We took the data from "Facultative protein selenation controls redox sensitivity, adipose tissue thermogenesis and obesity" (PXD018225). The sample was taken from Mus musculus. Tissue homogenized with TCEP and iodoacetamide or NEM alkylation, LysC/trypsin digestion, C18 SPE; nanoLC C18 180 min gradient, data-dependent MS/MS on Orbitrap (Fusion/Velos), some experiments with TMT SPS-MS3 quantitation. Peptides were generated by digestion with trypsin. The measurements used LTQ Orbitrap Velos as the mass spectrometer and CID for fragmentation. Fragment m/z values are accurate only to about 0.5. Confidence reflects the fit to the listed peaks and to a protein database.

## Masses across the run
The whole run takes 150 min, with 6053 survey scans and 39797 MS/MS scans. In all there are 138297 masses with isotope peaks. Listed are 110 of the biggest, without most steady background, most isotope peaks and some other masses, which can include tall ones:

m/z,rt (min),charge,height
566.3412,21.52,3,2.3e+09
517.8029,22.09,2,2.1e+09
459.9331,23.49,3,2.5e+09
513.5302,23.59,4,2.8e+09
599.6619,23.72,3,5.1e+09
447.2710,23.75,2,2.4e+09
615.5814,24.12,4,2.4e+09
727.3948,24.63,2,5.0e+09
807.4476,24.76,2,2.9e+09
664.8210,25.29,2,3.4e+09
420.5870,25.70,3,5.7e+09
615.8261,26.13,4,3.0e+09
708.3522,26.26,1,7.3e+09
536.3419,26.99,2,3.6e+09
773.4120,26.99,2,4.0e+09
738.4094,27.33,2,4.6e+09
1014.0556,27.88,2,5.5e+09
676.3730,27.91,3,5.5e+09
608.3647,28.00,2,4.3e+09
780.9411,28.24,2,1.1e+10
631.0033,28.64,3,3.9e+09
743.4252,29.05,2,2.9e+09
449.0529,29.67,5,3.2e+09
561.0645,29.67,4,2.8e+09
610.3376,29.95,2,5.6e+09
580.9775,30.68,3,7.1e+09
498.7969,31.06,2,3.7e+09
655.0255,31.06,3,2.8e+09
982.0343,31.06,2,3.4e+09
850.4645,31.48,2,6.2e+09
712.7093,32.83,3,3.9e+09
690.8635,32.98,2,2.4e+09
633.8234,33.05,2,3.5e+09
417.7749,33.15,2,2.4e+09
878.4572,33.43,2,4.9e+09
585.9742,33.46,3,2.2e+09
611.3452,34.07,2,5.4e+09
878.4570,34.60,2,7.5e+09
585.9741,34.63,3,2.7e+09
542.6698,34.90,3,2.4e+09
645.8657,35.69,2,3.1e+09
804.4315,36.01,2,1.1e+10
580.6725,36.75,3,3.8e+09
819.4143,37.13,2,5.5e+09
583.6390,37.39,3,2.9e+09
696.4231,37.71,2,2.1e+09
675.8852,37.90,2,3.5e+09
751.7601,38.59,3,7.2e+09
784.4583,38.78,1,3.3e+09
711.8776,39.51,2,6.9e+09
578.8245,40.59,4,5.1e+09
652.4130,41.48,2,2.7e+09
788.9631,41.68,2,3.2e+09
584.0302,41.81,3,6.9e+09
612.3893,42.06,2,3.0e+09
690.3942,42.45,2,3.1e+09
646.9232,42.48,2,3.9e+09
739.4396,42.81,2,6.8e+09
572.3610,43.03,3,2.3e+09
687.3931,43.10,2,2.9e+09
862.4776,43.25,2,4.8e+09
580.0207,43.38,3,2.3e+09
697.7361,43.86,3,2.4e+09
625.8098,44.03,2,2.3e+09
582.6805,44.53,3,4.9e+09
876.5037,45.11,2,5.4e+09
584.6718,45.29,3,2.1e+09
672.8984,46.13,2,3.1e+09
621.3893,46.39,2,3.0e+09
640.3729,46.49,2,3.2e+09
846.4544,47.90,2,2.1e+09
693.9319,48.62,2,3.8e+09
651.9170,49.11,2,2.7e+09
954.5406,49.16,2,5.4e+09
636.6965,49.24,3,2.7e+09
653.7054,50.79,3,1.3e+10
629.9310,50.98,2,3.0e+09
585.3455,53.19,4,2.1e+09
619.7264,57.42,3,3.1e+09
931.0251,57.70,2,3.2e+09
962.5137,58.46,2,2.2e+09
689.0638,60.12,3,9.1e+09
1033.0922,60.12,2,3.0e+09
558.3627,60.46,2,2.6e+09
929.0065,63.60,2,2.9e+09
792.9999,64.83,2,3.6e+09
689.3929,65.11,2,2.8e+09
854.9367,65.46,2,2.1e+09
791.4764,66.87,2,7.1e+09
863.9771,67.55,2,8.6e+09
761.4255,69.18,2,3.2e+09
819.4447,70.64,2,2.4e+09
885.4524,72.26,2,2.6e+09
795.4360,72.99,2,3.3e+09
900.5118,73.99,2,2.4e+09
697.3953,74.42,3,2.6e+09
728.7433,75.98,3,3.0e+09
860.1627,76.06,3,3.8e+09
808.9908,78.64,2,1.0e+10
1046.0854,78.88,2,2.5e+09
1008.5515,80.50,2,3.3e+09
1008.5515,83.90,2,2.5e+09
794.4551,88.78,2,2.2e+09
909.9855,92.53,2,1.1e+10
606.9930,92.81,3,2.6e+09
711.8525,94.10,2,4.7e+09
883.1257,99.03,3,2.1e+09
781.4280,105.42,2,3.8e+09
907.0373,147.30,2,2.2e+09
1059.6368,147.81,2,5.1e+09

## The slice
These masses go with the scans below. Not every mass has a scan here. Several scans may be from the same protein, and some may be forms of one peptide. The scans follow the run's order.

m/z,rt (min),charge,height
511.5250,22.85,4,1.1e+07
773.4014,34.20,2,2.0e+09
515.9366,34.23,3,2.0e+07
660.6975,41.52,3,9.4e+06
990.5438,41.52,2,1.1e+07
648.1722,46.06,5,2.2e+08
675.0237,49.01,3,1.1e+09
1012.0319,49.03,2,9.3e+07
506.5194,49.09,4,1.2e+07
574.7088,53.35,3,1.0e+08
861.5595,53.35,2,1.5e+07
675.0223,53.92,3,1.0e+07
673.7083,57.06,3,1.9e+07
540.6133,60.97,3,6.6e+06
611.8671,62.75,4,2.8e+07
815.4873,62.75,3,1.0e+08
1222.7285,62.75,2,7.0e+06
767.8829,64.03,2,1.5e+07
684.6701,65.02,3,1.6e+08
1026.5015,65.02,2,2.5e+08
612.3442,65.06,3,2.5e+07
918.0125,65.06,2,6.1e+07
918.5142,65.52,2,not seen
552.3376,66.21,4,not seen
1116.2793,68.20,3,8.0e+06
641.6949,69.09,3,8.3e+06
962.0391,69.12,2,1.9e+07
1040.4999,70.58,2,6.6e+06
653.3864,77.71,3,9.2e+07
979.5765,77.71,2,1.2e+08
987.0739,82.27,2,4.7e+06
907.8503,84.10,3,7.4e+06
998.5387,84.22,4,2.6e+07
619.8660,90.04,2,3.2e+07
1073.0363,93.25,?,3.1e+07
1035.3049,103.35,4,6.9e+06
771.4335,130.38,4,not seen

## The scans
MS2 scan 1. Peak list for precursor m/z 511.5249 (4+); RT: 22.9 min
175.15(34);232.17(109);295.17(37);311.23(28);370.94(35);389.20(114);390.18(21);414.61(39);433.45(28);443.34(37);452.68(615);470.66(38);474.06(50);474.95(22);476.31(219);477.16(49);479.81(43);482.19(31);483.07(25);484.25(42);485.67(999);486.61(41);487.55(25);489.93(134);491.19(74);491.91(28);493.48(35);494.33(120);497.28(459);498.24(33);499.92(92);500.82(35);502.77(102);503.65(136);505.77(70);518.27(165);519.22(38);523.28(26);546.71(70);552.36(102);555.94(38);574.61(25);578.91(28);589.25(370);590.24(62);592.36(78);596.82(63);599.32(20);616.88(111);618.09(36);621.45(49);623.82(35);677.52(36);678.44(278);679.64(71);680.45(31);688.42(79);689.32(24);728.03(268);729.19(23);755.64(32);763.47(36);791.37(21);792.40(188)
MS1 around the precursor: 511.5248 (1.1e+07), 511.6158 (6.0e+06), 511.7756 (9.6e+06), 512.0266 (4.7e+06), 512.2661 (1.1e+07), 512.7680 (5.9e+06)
Marked peaks: none
Candidates: none found

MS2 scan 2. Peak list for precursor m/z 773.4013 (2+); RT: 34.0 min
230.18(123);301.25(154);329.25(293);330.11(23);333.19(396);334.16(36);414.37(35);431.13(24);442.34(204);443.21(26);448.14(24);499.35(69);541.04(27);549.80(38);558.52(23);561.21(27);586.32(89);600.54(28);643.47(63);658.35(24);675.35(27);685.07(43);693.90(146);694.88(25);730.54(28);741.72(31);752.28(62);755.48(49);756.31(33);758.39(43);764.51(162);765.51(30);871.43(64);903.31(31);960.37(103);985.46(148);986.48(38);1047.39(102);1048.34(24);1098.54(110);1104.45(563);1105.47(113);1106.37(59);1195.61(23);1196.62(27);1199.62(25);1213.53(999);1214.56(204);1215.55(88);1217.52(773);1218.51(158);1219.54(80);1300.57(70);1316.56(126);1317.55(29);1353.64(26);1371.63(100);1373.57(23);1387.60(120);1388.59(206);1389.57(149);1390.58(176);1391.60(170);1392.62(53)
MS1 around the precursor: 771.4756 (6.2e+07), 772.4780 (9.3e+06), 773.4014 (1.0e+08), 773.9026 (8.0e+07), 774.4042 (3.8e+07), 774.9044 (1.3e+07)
Marked peaks:
y3 +SAR	333.19
y4 +D	448.14
y5 +L	561.21
y6 +N	675.35
y7 +C[+125.0477]	903.31
y8 +G	960.37
y9 +S	1047.39
y10 +G	1104.45
y11 +I	1217.52
b1 +[+229.1629]-V	329.25
b2 +I	442.34
b3 +G	499.35
b4 +S	586.32
b5 +G	643.47
b6 +C[+125.0477]	871.43
b7 +N	985.46
b8 +L	1098.54
b9 +D	1213.53
b10 +S	1300.57
b11 +A	1371.63
y4-NH3	431.13
y6-NH3	658.35
y11-H2O	1199.62
b9-H2O	1195.61
b9-NH3	1196.62
b11-H2O	1353.64
a1	301.25
a2	414.37
precursor-H2O(2+)	764.51
b2 13C	443.21
b7 13C	986.48
y9 13C	1048.34
y10 13C	1105.47
b9 13C	1214.56
y11 13C	1218.51
Candidates:
1. [+229.1629]-VIGSGC[+125.0477]NLDSAR (high, 99%)

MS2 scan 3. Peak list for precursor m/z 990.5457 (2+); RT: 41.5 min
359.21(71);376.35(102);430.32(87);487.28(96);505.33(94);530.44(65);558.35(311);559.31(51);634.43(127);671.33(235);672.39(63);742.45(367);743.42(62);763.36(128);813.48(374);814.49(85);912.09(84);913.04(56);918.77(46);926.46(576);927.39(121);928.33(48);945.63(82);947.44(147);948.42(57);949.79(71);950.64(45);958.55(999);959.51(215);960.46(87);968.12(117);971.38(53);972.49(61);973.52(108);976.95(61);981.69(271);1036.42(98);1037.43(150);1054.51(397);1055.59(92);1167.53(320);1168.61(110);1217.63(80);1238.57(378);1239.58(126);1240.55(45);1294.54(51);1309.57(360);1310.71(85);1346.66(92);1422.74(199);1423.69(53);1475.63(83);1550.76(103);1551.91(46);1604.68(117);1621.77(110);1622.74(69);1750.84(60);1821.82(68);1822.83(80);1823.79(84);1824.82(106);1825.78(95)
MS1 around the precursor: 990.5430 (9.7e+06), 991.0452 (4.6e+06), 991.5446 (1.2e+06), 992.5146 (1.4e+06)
Marked peaks:
y1 +K[+229.1629]	376.35
y2 +E	505.33
y3 +E	634.43
y4 +E	763.36
y6 +QY	1054.51
y7 +L	1167.53
y8 +A	1238.57
y9 +A	1309.57
y10 +L	1422.74
y11 +Q	1550.76
y12 +A	1621.77
b2 +[+229.1629]-EA	430.32
b3 +Q	558.35
b4 +L	671.33
b5 +A	742.45
b6 +A	813.48
b9 +LQY	1217.63
b10 +E	1346.66
b11 +E	1475.63
b12 +E	1604.68
y2-H2O	487.28
y6-H2O	1036.42
a3	530.44
y5 or b7	926.46
y6-NH3 or b8-NH3	1037.43
precursor-H2O(2+)	981.69
b3 13C	559.31
b4 13C	672.39
b5 13C	743.42
b6 13C	814.49
y6 13C	1055.59
y7 13C	1168.61
y8 13C	1239.58
y9 13C	1310.71
y10 13C	1423.69
y11 13C	1551.91
y12 13C	1622.74
Candidates:
1. [+229.1629]-EAQLAALQYEEEK[+229.1629] (high, 99%)

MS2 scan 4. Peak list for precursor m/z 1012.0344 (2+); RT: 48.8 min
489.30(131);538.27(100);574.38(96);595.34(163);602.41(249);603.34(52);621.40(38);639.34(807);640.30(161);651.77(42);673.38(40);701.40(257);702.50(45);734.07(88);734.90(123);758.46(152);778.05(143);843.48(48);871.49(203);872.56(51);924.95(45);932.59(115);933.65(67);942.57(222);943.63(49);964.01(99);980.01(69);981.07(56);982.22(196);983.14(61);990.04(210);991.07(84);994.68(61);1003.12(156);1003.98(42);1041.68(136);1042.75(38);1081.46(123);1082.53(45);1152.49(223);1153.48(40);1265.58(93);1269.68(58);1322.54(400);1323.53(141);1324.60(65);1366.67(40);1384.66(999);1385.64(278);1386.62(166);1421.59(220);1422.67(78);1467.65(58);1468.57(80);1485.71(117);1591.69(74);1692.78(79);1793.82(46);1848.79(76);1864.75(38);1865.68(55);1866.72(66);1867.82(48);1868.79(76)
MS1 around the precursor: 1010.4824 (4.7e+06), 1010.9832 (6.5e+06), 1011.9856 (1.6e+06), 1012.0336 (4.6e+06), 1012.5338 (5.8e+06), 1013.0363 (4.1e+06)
Marked peaks:
y4	538.27
y5 +T	639.34
y7 +C[+125.0477]D	982.22
y8 +V	1081.46
y9 +A	1152.49
y10 +L	1265.58
y11 +G	1322.54
y12 +V	1421.59
y14 +GL	1591.69
y15 +T	1692.78
b3 +[+229.1629]-TTG	489.30
b4 +L	602.41
b5 +V	701.40
b6 +G	758.46
b7 +L	871.49
b8 +A	942.57
b9 +V	1041.68
b10 +C[+125.0477]	1269.68
b11 +D	1384.66
b12 +T	1485.71
b15 +PHE	1848.79
b15(2+)	924.95
y5-H2O	621.40
b11-H2O	1366.67
b12-H2O	1467.65
a4	574.38
a5	673.38
a7	843.48
precursor-H2O(2+)	1003.12
b4 13C	603.34
y5 13C	640.30
b5 13C	702.50
b7 13C	872.56
b8 13C	943.63
y7 13C	983.14
b9 13C	1042.75
y8 13C	1082.53
y9 13C	1153.48
y11 13C	1323.53
b11 13C	1385.64
y12 13C	1422.67
Candidates:
1. [+229.1629]-TTGLVGLAVC[+125.0477]DTPHER (high, 99%)

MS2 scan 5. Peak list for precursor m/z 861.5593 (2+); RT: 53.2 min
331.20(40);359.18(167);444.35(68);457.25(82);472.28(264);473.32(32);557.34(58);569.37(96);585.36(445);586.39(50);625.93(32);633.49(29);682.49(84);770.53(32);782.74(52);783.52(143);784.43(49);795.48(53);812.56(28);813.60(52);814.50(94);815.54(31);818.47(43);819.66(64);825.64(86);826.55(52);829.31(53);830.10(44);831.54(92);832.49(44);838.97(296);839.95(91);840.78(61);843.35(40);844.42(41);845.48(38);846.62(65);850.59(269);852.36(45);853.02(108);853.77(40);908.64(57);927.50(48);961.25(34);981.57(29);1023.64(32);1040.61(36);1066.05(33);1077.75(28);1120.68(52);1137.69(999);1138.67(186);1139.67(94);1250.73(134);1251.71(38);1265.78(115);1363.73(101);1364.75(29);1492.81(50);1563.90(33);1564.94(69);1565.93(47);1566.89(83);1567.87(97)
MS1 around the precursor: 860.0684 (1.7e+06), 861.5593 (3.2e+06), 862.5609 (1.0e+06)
Marked peaks:
y4	457.25
y5 +K[+229.1629]	814.50
y6 +I	927.50
y7 +L	1040.61
y8 +P	1137.69
y8(2+)	569.37
y9 +L	1250.73
y9(2+)	625.93
y10 +L	1363.73
b1 +[+229.1629]-E	359.18
b2 +L	472.28
b3 +L	585.36
b5 +PL	795.48
b6 +I	908.64
b7 +K[+229.1629]	1265.78
y7-NH3	1023.64
y8-NH3	1120.68
a1	331.20
a2	444.35
a3	557.34
b4 or y10(2+)	682.49
b2 13C	473.32
b3 13C	586.39
y5 13C	815.54
y8 13C	1138.67
y9 13C	1251.71
y10 13C	1364.75
Candidates:
1. [+229.1629]-ELLPLIK[+229.1629]PQGR (high, 99%)

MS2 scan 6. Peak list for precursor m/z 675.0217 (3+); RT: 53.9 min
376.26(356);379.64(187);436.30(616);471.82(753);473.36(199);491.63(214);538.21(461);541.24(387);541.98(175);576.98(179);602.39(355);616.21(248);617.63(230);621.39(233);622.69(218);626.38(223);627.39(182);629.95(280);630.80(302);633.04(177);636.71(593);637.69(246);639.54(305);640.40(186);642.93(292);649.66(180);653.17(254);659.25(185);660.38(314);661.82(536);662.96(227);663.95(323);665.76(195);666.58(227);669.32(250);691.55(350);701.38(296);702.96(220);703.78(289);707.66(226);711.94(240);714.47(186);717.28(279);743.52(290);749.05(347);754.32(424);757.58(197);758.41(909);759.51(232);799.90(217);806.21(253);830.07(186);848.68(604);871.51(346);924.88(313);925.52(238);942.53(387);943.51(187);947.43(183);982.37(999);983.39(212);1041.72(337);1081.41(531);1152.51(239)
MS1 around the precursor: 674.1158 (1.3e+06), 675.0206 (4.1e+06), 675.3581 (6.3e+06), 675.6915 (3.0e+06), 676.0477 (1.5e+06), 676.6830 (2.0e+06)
The same neutral mass as scan 4, at another charge, but 5 min later. The peaks in common include that scan's b7, b8, b9, b15(2+), y4, y7, y8 and y9.
Marked peaks:
y4	538.21
y6 +DT	754.32
y7 +C[+125.0477]	982.37
y7(2+)	491.63
y8 +V	1081.41
y8(2+)	541.24
y9 +A	1152.51
y9(2+)	576.98
y11(2+) +GL	661.82
b4	602.39
b5 +V	701.38
b6 +G	758.41
b7 +L	871.51
b8 +A	942.53
b8(2+)	471.82
b9 +V	1041.72
b12(2+) +C[+125.0477]DT	743.52
b15(2+) +PHE	924.88
b10-H2O(2+)	626.38
precursor-H2O(3+)	669.32
b6 13C	759.51
b8 13C	943.51
y7 13C	983.39
Candidates:
1. [+229.1629]-TTGLVGLAVC[+125.0477]DTPHER (high, 99%)

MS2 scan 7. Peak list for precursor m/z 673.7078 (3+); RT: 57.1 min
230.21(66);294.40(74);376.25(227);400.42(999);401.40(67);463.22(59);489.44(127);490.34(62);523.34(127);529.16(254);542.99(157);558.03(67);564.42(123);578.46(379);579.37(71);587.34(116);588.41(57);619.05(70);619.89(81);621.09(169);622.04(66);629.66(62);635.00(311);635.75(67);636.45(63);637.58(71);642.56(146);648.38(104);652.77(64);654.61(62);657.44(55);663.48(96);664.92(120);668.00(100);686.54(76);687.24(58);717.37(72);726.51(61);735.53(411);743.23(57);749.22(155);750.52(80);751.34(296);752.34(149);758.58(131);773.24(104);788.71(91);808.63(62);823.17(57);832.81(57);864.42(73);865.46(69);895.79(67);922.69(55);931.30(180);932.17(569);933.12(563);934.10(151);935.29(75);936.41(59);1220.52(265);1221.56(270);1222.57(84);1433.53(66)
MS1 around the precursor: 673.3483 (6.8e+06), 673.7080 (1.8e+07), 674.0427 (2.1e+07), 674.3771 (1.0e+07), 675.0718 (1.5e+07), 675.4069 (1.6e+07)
Marked peaks:
y1 +K[+229.1629]	376.25
y2 +F	523.34
y3 +C[+125.0477]	751.34
y4 +I	864.42
y7 +GC[+125.0477]A	1220.52
b1 +[+229.1629]-K[+229.1629]	587.34
b1(2+)	294.40
b3(2+) +PD	400.42
b5(2+) +GC[+125.0477]	542.99
b6(2+) +A	578.46
b7(2+) +I	635.00
b8(2+) +C[+125.0477]	749.22
b1 13C	588.41
y3 13C	752.34
Candidates:
1. [+229.1629]-K[+229.1629]PDGC[+125.0477]AIC[+125.0477]FK[+229.1629] (high, 99%)

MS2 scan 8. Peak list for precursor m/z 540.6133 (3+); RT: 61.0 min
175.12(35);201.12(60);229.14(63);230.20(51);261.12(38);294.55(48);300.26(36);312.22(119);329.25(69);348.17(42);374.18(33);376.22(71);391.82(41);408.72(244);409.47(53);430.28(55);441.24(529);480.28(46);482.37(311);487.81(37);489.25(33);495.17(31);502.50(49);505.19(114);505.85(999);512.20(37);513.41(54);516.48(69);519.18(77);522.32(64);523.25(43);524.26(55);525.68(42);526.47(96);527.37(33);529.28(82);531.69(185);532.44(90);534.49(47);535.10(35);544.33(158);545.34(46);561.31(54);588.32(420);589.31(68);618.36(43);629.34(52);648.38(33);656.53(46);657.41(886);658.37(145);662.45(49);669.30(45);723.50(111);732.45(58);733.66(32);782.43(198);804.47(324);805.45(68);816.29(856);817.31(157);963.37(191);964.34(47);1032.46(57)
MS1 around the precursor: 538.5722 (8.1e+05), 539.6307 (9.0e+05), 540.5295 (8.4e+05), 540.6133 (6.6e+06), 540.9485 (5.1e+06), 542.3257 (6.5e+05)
Marked peaks:
y1 +R	175.12
y2 +H	312.22
y3 +E	441.24
y4 +F	588.32
y5 +C[+125.0477]	816.29
y5(2+)	408.72
y6 +F	963.37
y6(2+)	482.37
b1 +[+229.1629]-V	329.25
b2 +T	430.28
b3 +N	544.33
b4 +L	657.41
b5 +F	804.47
b6 +C[+125.0477]	1032.46
b9(2+) +FEH	723.50
b3 13C	545.34
y4 13C	589.31
b4 13C	658.37
b5 13C	805.45
y5 13C	817.31
y6 13C	964.34
Candidates:
1. [+229.1629]-VTNLFC[+125.0477]FEHR (high, 99%)

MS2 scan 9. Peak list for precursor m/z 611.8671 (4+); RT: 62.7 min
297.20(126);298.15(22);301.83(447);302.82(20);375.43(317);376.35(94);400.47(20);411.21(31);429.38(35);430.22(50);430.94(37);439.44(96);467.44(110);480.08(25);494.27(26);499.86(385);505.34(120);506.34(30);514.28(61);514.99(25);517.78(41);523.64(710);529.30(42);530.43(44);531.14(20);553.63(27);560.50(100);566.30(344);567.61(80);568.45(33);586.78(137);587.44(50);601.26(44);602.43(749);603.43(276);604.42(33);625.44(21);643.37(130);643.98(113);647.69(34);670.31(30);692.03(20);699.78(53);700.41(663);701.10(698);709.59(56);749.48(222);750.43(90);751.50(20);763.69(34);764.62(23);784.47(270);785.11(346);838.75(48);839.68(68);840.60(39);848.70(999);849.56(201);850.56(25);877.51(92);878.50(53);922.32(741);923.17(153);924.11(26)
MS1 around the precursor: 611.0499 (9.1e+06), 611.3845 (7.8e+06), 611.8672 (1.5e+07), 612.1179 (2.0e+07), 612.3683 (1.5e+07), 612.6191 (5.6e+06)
Marked peaks:
y2 +EK[+229.1629]	505.34
y3 +P	602.43
y3(2+)	301.83
y4 +F	749.48
y4(2+)	375.43
y5 +Q	877.51
y5(2+)	439.44
y7(2+) +PA	523.64
b6(2+)	586.78
b7(2+) +I	643.37
b8(2+) +N	700.41
b10(2+) +PA	784.47
b11(2+) +Q	848.70
b12(2+) +F	922.32
y2 13C	506.34
y3 13C	603.43
y4 13C	750.43
y5 13C	878.50
Candidates:
1. [+229.1629]-EK[+229.1629]EITIINPAQFPEK[+229.1629] (high, 99%)

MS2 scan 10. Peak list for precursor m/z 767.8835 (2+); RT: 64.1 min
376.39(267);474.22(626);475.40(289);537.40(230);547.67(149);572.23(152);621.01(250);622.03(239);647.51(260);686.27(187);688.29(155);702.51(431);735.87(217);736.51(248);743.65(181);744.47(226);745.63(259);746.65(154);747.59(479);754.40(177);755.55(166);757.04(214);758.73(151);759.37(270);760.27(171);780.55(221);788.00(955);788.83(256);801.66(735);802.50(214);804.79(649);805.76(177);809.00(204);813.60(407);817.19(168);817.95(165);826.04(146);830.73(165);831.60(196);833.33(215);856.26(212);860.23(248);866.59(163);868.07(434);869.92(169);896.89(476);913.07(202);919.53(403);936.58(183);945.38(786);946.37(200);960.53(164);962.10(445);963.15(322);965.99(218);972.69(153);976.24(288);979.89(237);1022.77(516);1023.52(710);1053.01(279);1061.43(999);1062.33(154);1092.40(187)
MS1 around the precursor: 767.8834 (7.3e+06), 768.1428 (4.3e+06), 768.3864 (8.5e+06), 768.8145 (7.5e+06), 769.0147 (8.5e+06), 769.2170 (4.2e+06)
Marked peaks:
y3 +AC[+125.0477]R	474.22
y5 +LD	702.51
y8 +ENF	1092.40
b3 +[+229.1629]-NVE	572.23
b4 +N	686.27
b5 +F	833.33
b7 +LD	1061.43
precursor-H2O(2+)	758.73
b7 13C	1062.33
Candidates:
1. [+229.1629]-NVENFLDAC[+125.0477]R (high, 99%)

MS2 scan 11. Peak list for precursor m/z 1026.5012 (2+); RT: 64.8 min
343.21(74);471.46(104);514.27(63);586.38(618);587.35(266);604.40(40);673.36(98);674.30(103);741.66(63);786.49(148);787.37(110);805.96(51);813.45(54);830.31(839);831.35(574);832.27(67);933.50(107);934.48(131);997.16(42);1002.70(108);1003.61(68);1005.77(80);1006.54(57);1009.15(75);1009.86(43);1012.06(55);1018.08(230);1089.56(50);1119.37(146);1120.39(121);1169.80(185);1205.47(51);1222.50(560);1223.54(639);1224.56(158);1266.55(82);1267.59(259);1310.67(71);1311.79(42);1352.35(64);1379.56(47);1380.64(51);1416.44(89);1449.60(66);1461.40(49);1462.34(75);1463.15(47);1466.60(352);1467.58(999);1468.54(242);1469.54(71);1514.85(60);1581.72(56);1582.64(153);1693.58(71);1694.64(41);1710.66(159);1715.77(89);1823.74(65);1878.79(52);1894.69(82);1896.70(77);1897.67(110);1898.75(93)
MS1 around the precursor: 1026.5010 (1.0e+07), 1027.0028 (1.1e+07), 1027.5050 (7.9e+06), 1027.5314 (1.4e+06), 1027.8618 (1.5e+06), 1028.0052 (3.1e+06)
Marked peaks:
y7	830.31
y10 +SSD	1119.37
y11 +F	1266.55
y12 +L	1379.56
y13 +S	1466.60
y14 +D	1581.72
b1 +[+229.1629]-L	343.21
b2 +Q	471.46
b3 +D	586.38
b4 +S	673.36
b5 +L	786.49
b6 +F	933.50
b9 +SSD	1222.50
y7-NH3	813.45
y13-NH3	1449.60
b7-H2O	1002.70
b8-H2O	1089.56
b9-NH3	1205.47
b13-H2O	1582.64
b3 13C	587.35
y7 13C	831.35
y10 13C	1120.39
y12 13C	1380.64
Candidates:
1. [+229.1629]-LQDSLFSSDSGFSNYR (fairly high, 90%)

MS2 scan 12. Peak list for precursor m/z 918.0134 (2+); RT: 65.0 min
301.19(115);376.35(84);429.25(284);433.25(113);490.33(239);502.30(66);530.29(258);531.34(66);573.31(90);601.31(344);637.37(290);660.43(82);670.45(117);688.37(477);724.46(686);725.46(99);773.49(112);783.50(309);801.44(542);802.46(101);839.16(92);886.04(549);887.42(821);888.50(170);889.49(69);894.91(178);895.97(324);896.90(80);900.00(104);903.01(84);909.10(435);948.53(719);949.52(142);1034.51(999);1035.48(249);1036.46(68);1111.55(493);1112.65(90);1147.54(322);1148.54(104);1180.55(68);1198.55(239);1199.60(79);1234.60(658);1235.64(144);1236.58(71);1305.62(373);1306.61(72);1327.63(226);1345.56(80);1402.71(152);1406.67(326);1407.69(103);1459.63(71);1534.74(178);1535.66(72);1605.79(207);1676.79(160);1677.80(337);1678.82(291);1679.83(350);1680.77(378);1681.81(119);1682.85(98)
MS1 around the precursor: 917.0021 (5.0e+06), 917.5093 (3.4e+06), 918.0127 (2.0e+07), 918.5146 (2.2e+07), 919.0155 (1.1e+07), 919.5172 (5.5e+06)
Marked peaks:
y1 +K[+229.1629]	376.35
y2 +G	433.25
y3 +G	490.33
y4 +F	637.37
y5 +S	724.46
y6 +Y	887.42
y7 +F	1034.51
y8 +L	1147.54
y9 +S	1234.60
y10 +A	1305.62
y11 +T	1406.67
y12 +Q	1534.74
b1 +[+229.1629]-A	301.19
b2 +Q	429.25
b3 +T	530.29
b4 +A	601.31
b5 +S	688.37
b6 +L	801.44
b7 +F	948.53
b8 +Y	1111.55
b9 +S	1198.55
b10 +F	1345.56
b11 +G	1402.71
b12 +G	1459.63
b5-H2O	670.45
b6-H2O	783.50
b9-H2O	1180.55
b10-H2O	1327.63
a3	502.30
a4	573.31
a5	660.43
precursor-H2O(2+)	909.10
b3 13C	531.34
y5 13C	725.46
b6 13C	802.46
y6 13C	888.50
b7 13C	949.52
y7 13C	1035.48
b8 13C	1112.65
y8 13C	1148.54
b9 13C	1199.60
y9 13C	1235.64
y10 13C	1306.61
y11 13C	1407.69
y12 13C	1535.66
Candidates:
1. [+229.1629]-AQTASLFYSFGGK[+229.1629] (high, 99%)

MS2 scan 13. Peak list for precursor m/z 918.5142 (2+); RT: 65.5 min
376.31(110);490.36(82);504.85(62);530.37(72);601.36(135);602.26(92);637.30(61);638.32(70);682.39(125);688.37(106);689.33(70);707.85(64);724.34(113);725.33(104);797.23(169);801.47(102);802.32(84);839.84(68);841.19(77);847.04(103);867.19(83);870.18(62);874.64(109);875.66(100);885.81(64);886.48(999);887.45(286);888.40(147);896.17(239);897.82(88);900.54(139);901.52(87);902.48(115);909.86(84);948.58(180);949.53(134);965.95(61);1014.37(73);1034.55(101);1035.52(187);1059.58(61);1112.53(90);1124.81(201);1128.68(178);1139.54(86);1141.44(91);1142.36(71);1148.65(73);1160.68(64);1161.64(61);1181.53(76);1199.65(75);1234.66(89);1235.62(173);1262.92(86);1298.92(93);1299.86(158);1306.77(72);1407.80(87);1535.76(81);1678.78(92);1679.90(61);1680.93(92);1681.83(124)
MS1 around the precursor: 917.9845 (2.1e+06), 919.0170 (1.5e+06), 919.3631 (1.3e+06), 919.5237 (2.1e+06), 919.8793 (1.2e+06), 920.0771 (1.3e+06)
Marked peaks:
y1 +K[+229.1629]	376.31
y3 +GG	490.36
y4 +F	637.30
y5 +S	724.34
y6 +Y	887.45
y7 +F	1034.55
y9 +SL	1234.66
b3 +[+229.1629]-AQT	530.37
b4 +A	601.36
b5 +S	688.37
b6 +L	801.47
b7 +F	948.58
b9-NH3	1181.53
y6 13C	888.40
b7 13C	949.53
Candidates:
1. [+229.1629]-AQTASLFYSFGGK[+229.1629] as its M+1 isotope (high, 98%)

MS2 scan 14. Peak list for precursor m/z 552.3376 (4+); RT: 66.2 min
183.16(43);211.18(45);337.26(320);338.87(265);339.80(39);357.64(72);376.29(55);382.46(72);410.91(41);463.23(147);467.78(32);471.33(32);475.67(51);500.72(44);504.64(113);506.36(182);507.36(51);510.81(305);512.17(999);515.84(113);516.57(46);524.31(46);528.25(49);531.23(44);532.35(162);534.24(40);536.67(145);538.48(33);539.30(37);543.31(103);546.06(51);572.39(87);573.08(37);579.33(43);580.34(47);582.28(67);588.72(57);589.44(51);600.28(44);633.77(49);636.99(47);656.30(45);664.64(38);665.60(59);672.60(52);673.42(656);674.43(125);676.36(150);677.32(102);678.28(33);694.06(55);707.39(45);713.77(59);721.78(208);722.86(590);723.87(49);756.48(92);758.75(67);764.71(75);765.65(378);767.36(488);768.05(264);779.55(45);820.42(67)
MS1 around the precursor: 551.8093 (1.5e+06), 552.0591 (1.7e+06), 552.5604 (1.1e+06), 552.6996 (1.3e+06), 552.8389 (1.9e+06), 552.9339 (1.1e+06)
Marked peaks:
y1 +K[+229.1629]	376.29
y2 +S	463.23
y4 +PI	673.42
y4(2+)	337.26
y5(2+) +K[+229.1629]	515.84
y6(2+) +L	572.39
y7(2+) +E	636.99
y8(2+) +N	694.06
b4	707.39
b5 +L	820.42
b7(2+) +NE	532.35
b9(2+) +LK[+229.1629]	767.36
y4 13C	674.43
Candidates:
1. [+229.1629]-YAWGLNELK[+229.1629]PISK[+229.1629] (high, 99%)

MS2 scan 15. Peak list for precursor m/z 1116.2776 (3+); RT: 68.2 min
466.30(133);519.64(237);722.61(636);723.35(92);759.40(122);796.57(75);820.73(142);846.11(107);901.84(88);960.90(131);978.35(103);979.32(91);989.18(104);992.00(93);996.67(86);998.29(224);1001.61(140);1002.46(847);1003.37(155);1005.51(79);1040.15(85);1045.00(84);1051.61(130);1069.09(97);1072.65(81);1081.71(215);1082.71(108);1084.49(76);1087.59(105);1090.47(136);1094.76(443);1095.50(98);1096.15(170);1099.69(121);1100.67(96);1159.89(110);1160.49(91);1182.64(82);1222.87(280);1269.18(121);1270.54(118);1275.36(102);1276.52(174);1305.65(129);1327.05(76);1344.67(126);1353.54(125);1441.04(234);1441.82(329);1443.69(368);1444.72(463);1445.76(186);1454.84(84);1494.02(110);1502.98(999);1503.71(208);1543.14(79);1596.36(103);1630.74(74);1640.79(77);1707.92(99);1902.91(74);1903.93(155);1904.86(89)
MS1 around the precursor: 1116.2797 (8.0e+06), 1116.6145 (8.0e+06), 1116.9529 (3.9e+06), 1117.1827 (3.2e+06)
Marked peaks:
y4	466.30
y11	1443.69
y11(2+)	722.61
y13(2+) +PV	820.73
y19(2+)	1084.49
b6	796.57
b9 +PTS	1081.71
b18	1902.91
b25(2+)	1441.04
y27-H2O(2+)	1444.72
b20-H2O(2+)	1040.15
b9 13C	1082.71
Candidates:
1. [+229.1629]-LPPASTPTSPSSPGLSPVPPPDK[+229.1629]VDGFSR as its M+1 isotope (medium, 65%)
2. another sequence or form (very low, 35%)

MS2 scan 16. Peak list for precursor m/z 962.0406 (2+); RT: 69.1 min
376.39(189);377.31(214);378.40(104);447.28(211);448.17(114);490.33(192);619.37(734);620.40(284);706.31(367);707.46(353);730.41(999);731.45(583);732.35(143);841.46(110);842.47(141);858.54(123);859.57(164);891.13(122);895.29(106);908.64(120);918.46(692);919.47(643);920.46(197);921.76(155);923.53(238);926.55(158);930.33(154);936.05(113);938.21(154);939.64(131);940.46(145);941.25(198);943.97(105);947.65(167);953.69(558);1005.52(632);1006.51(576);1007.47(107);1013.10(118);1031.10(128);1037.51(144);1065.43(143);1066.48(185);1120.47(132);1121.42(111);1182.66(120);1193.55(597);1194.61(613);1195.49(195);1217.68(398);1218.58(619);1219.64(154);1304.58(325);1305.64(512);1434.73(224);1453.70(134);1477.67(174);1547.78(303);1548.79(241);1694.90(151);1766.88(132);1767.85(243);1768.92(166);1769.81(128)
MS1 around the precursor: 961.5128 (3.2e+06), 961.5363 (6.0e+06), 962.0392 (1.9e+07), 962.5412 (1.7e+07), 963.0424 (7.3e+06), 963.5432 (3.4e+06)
Marked peaks:
y1 +K[+229.1629]	376.39
y2 +A	447.28
y5 +PSV	730.41
y6 +Q	858.54
y7 +F	1005.52
y8 +D	1120.47
y9 +P	1217.68
y10 +S	1304.58
b1 +[+229.1629]-F	377.31
b2 +L	490.33
b3 +E	619.37
b4 +S	706.31
b6 +PD	918.46
b7 +F	1065.43
b8 +Q	1193.55
b12	1547.78
y6-NH3	841.46
a7	1037.51
b3 13C	620.40
y5 13C	731.45
y8 13C	1121.42
b12 13C	1548.79
Candidates:
1. [+229.1629]-FLESPDFQPSVAK[+229.1629] (high, 99%)

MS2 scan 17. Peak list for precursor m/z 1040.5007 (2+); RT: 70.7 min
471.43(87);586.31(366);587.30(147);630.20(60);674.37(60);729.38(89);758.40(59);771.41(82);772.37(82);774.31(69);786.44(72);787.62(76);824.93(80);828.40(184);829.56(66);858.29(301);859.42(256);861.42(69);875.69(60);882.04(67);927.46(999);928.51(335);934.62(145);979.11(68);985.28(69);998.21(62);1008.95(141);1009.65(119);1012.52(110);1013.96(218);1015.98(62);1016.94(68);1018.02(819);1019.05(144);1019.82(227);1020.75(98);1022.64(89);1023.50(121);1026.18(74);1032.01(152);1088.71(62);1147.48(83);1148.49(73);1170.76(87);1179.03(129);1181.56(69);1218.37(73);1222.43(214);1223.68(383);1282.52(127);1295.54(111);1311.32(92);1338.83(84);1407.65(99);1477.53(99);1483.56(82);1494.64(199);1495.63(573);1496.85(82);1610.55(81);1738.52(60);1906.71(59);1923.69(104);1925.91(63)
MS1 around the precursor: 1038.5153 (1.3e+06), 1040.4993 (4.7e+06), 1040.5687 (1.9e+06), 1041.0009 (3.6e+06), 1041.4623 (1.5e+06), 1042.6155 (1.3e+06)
Marked peaks:
y6	771.41
y7 +S	858.29
y10 +SSD	1147.48
y12 +LF	1407.65
y13 +S	1494.64
b2 +[+229.1629]-LQ	471.43
b3 +D	586.31
b5 +SL	786.44
b9	1222.43
y13-NH3	1477.53
b12-H2O	1495.63
b13-H2O	1610.55
a5	758.40
b3 13C	587.30
y10 13C	1148.49
Candidates:
1. [+229.1629]-LQDSLFSSDSGFS[+27.9949]NYR (very low, 30%)
2. [+229.1629]-LQDSLFSSDS[+27.9949]GFSNYR (very low, 10%)
3. another sequence or form (low, 60%)
The doubt is over which residue is modified.

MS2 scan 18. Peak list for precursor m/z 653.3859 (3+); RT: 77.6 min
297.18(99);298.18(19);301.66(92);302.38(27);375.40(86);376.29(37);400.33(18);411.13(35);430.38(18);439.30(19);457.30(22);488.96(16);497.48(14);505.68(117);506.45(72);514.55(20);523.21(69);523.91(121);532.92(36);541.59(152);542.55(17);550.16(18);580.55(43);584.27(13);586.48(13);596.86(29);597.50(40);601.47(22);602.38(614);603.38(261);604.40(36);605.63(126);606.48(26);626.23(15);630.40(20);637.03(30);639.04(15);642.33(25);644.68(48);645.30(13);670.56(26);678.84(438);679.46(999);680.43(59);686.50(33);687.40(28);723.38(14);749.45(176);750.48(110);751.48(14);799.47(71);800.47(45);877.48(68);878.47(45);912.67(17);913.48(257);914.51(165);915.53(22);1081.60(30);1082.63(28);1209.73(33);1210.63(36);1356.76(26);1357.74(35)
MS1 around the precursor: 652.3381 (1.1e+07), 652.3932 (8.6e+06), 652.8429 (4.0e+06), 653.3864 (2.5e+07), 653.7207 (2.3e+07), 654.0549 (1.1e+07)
Compared with scan 9, the neutral mass is about 486.30 Da lighter. The peaks in common include that scan's y3, y3(2+), y4, y4(2+), y5 and y7(2+). Shifted by that mass, divided by the ion's charge: that scan's b8(2+) to 457.30 (b6(2+) here), b10(2+) to 541.59 (b8(2+) here), b11(2+) to 605.63 (b9(2+) here), b12(2+) to 678.84 (b10(2+) here).
Marked peaks:
y3 +PEK[+229.1629]	602.38
y3(2+)	301.66
y4 +F	749.45
y4(2+)	375.40
y5 +Q	877.48
y7(2+) +PA	523.21
y8(2+) +N	580.55
y9(2+) +I	637.03
b4	686.50
b5 +I	799.47
b6 +N	913.48
b6(2+)	457.30
b7(2+) +P	505.68
b8 +A	1081.60
b8(2+)	541.59
b9 +Q	1209.73
b9(2+)	605.63
b10 +F	1356.76
b10(2+)	678.84
y3 13C	603.38
y4 13C	750.48
y5 13C	878.47
b6 13C	914.51
Candidates:
1. [+229.1629]-EITIINPAQFPEK[+229.1629] (high, 99%)

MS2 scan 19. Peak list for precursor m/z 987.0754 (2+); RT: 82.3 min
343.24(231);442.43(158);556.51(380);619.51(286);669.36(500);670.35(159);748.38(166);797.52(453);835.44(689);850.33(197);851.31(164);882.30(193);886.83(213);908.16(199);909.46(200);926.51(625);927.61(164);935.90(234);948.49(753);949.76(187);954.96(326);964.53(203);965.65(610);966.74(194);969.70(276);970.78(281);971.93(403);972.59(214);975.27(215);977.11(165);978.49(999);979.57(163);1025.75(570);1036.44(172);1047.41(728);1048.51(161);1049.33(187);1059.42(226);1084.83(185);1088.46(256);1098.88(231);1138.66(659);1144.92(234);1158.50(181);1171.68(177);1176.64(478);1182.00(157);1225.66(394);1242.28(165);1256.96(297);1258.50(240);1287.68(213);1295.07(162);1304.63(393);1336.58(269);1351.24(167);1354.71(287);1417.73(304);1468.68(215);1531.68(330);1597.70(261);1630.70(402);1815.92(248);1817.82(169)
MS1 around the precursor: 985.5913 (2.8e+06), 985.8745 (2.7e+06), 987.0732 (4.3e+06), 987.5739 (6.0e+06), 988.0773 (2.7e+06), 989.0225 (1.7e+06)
Marked peaks:
y3 +NEK[+229.1629]	619.51
y4 +E	748.38
y5 +S	835.44
y6 +L	948.49
y7 +V	1047.41
y8 +E	1176.64
y9 +Q	1304.63
y10 +L	1417.73
y11 +N	1531.68
y12 +V	1630.70
b1 +[+229.1629]-I	343.24
b2 +V	442.43
b3 +N	556.51
b4 +L	669.36
b5 +Q	797.52
b6 +E	926.51
b8 +VL	1138.66
b9 +S	1225.66
b10 +E	1354.71
b11 +N	1468.68
b12 +E	1597.70
y8-H2O	1158.50
y9-NH3	1287.68
b6-NH3	909.46
precursor-H2O(2+)	978.49
b4 13C	670.35
b6 13C	927.61
y7 13C	1048.51
Candidates:
1. [+229.1629]-IVNLQEVLSENEK[+229.1629] (high, 99%)

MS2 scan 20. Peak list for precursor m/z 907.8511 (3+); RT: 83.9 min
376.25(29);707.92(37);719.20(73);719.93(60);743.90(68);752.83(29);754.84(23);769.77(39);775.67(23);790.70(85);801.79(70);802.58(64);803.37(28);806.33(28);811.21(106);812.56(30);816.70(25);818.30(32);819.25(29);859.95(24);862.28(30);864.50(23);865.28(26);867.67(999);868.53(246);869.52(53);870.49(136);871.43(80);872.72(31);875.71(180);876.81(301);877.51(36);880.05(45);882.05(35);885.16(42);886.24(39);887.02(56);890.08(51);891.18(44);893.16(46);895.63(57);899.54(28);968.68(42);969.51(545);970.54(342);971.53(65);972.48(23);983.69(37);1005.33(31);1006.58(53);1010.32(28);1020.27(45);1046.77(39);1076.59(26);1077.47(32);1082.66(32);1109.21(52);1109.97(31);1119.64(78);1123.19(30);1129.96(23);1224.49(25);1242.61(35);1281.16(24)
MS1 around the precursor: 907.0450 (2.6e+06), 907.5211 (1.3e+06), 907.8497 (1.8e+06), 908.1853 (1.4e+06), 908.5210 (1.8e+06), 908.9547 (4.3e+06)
Marked peaks: none
Candidates: unknown

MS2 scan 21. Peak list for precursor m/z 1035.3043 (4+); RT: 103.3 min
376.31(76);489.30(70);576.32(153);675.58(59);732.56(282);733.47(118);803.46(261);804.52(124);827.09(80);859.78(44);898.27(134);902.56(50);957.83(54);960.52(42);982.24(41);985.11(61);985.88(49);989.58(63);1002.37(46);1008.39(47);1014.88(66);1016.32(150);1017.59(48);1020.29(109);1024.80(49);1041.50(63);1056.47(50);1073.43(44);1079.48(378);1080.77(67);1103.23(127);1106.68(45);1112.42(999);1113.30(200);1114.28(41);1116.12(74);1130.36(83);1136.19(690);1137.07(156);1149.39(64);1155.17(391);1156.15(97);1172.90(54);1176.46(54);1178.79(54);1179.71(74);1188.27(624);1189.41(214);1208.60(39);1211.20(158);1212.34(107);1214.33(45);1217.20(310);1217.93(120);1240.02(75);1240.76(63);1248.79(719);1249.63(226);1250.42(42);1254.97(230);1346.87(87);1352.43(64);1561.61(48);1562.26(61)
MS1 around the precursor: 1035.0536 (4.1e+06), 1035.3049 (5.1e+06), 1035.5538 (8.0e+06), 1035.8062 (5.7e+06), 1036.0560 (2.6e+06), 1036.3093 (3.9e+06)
Marked peaks:
y1 +K[+229.1629]	376.31
y2 +L	489.30
y3 +S	576.32
y4 +V	675.58
y5 +G	732.56
y6 +A	803.46
y7 +V	902.56
y8 +N	1016.32
b21(2+)	1248.79
b23(2+) +PV	1346.87
b23(3+)	898.27
b28(3+)	1079.48
b30(3+) +VA	1136.19
b32(3+) +GV	1188.27
b33(3+) +S	1217.20
b34(3+) +L	1254.97
b18-H2O(2+)	1103.23
b31(3+) or b19(2+)	1155.17
y5 13C	733.47
y6 13C	804.52
Candidates:
1. [+229.1629]-LGVHALSC[+125.0477]HGWVLGEHGDSSVPVWSGVNVAGVSLK[+229.1629] as its M+1 isotope (fairly high, 95%)

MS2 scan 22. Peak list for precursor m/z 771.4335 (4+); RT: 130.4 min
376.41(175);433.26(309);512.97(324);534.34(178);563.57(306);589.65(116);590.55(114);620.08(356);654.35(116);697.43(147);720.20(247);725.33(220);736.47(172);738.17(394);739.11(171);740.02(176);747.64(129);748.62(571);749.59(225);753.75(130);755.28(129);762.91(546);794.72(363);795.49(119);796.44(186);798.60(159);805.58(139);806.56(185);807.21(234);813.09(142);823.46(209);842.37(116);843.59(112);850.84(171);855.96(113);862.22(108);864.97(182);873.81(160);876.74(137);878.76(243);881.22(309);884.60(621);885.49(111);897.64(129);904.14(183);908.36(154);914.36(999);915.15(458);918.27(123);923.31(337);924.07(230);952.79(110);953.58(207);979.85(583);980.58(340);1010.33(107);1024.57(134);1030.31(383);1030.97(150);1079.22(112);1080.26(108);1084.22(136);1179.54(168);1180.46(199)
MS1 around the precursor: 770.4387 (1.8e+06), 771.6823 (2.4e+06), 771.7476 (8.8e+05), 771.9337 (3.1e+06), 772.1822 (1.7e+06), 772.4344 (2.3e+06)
Marked peaks:
y1 +K[+229.1629]	376.41
y2 +G	433.26
y3 +T	534.34
y4 +Y	697.43
y7 +PTE	1024.57
y7(2+)	512.97
y8(2+) +T	563.57
y9(2+) +I	620.08
y12(2+) +GTV	748.62
y15(2+) +VVL	904.14
y16(2+) +P	952.79
b8	1179.54
b12(2+)	794.72
b14(2+) +GT	873.81
b15(2+) +V	923.31
b16(2+) +I	979.85
b17(2+) +T	1030.31
Candidates:
1. [+229.1629]-SQVTEYLEPVVLGTVITPTEYTGK[+229.1629] (fairly high, 90%)

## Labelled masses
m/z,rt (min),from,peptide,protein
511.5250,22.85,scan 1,no label,-
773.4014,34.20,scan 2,[+229.1629]-VIGSGC[+125.0477]NLDSAR,Ldha (or a close relative)
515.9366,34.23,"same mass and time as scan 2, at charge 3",[+229.1629]-VIGSGC[+125.0477]NLDSAR,Ldha (or a close relative)
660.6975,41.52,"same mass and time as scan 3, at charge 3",[+229.1629]-EAQLAALQYEEEK[+229.1629],Lrch3
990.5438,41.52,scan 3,[+229.1629]-EAQLAALQYEEEK[+229.1629],Lrch3
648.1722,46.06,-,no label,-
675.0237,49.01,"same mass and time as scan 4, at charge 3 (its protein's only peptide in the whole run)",[+229.1629]-TTGLVGLAVC[+125.0477]DTPHER,Ndufa5 (rests on one peptide)
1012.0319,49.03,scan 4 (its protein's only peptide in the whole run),[+229.1629]-TTGLVGLAVC[+125.0477]DTPHER,Ndufa5 (rests on one peptide)
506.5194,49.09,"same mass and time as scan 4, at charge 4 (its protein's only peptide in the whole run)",[+229.1629]-TTGLVGLAVC[+125.0477]DTPHER,Ndufa5 (rests on one peptide)
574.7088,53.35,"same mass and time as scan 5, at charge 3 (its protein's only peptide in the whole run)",[+229.1629]-ELLPLIK[+229.1629]PQGR,Cbr1 (rests on one peptide)
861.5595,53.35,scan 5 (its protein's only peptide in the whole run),[+229.1629]-ELLPLIK[+229.1629]PQGR,Cbr1 (rests on one peptide)
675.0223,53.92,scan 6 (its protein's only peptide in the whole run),[+229.1629]-TTGLVGLAVC[+125.0477]DTPHER,Ndufa5 (rests on one peptide)
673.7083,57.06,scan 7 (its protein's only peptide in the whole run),[+229.1629]-K[+229.1629]PDGC[+125.0477]AIC[+125.0477]FK[+229.1629],Angel2 (rests on one peptide)
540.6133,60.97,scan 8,[+229.1629]-VTNLFC[+125.0477]FEHR,Zfpl1
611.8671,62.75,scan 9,[+229.1629]-EK[+229.1629]EITIINPAQFPEK[+229.1629],Guf1
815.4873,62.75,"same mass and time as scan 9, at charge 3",[+229.1629]-EK[+229.1629]EITIINPAQFPEK[+229.1629],Guf1
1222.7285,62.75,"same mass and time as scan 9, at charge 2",[+229.1629]-EK[+229.1629]EITIINPAQFPEK[+229.1629],Guf1
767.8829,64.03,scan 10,[+229.1629]-NVENFLDAC[+125.0477]R,Lrch3
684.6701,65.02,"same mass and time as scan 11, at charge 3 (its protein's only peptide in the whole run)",[+229.1629]-LQDSLFSSDSGFSNYR,Dgat1 (rests on one peptide)
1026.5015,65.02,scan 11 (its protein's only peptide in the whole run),[+229.1629]-LQDSLFSSDSGFSNYR,Dgat1 (rests on one peptide)
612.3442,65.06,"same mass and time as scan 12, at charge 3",[+229.1629]-AQTASLFYSFGGK[+229.1629],Guf1
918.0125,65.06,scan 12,[+229.1629]-AQTASLFYSFGGK[+229.1629],Guf1
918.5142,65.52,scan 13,[+229.1629]-AQTASLFYSFGGK[+229.1629] as its M+1 isotope,Guf1
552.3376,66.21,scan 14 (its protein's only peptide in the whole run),[+229.1629]-YAWGLNELK[+229.1629]PISK[+229.1629],Man1a1 (rests on one peptide)
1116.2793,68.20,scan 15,[+229.1629]-LPPASTPTSPSSPGLSPVPPPDK[+229.1629]VDGFSR as its M+1 isotope (uncertain),"Ppp2r5b, if the peptide is right"
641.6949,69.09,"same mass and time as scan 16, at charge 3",[+229.1629]-FLESPDFQPSVAK[+229.1629],Ppp2r5b
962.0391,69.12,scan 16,[+229.1629]-FLESPDFQPSVAK[+229.1629],Ppp2r5b
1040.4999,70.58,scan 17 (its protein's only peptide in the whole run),[+229.1629]-LQDSLFSSDSGFS[+27.9949]NYR (only a guess),"Dgat1, if the peptide is right (rests on one peptide)"
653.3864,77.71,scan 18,[+229.1629]-EITIINPAQFPEK[+229.1629],Guf1
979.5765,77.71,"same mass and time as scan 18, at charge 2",[+229.1629]-EITIINPAQFPEK[+229.1629],Guf1
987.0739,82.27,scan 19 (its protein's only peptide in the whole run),[+229.1629]-IVNLQEVLSENEK[+229.1629],Smc2 (rests on one peptide)
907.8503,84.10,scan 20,no label,-
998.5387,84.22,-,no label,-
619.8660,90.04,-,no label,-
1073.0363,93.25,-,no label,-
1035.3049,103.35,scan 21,[+229.1629]-LGVHALSC[+125.0477]HGWVLGEHGDSSVPVWSGVNVAGVSLK[+229.1629] as its M+1 isotope,Ldha
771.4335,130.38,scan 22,[+229.1629]-SQVTEYLEPVVLGTVITPTEYTGK[+229.1629],Guf1

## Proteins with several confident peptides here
- Scans 2 and 21: 2 peptides of L-lactate dehydrogenase A chain (Ldha, P06151). These scans cover residues 158-169 and 178-212 of its 332 residues. 1 of the peptides could also come from a close relative.
- Scans 3 and 10: 2 peptides of DISP complex protein LRCH3 (Lrch3, Q8BVU0). These scans cover residues 482-494 and 714-723 of its 778 residues.
- Scans 9, 12, 13, 18 and 22: 4 peptides of Translation factor Guf1, mitochondrial (Guf1, Q8C3X4). These scans cover residues 102-114 and 431-469 of its 651 residues.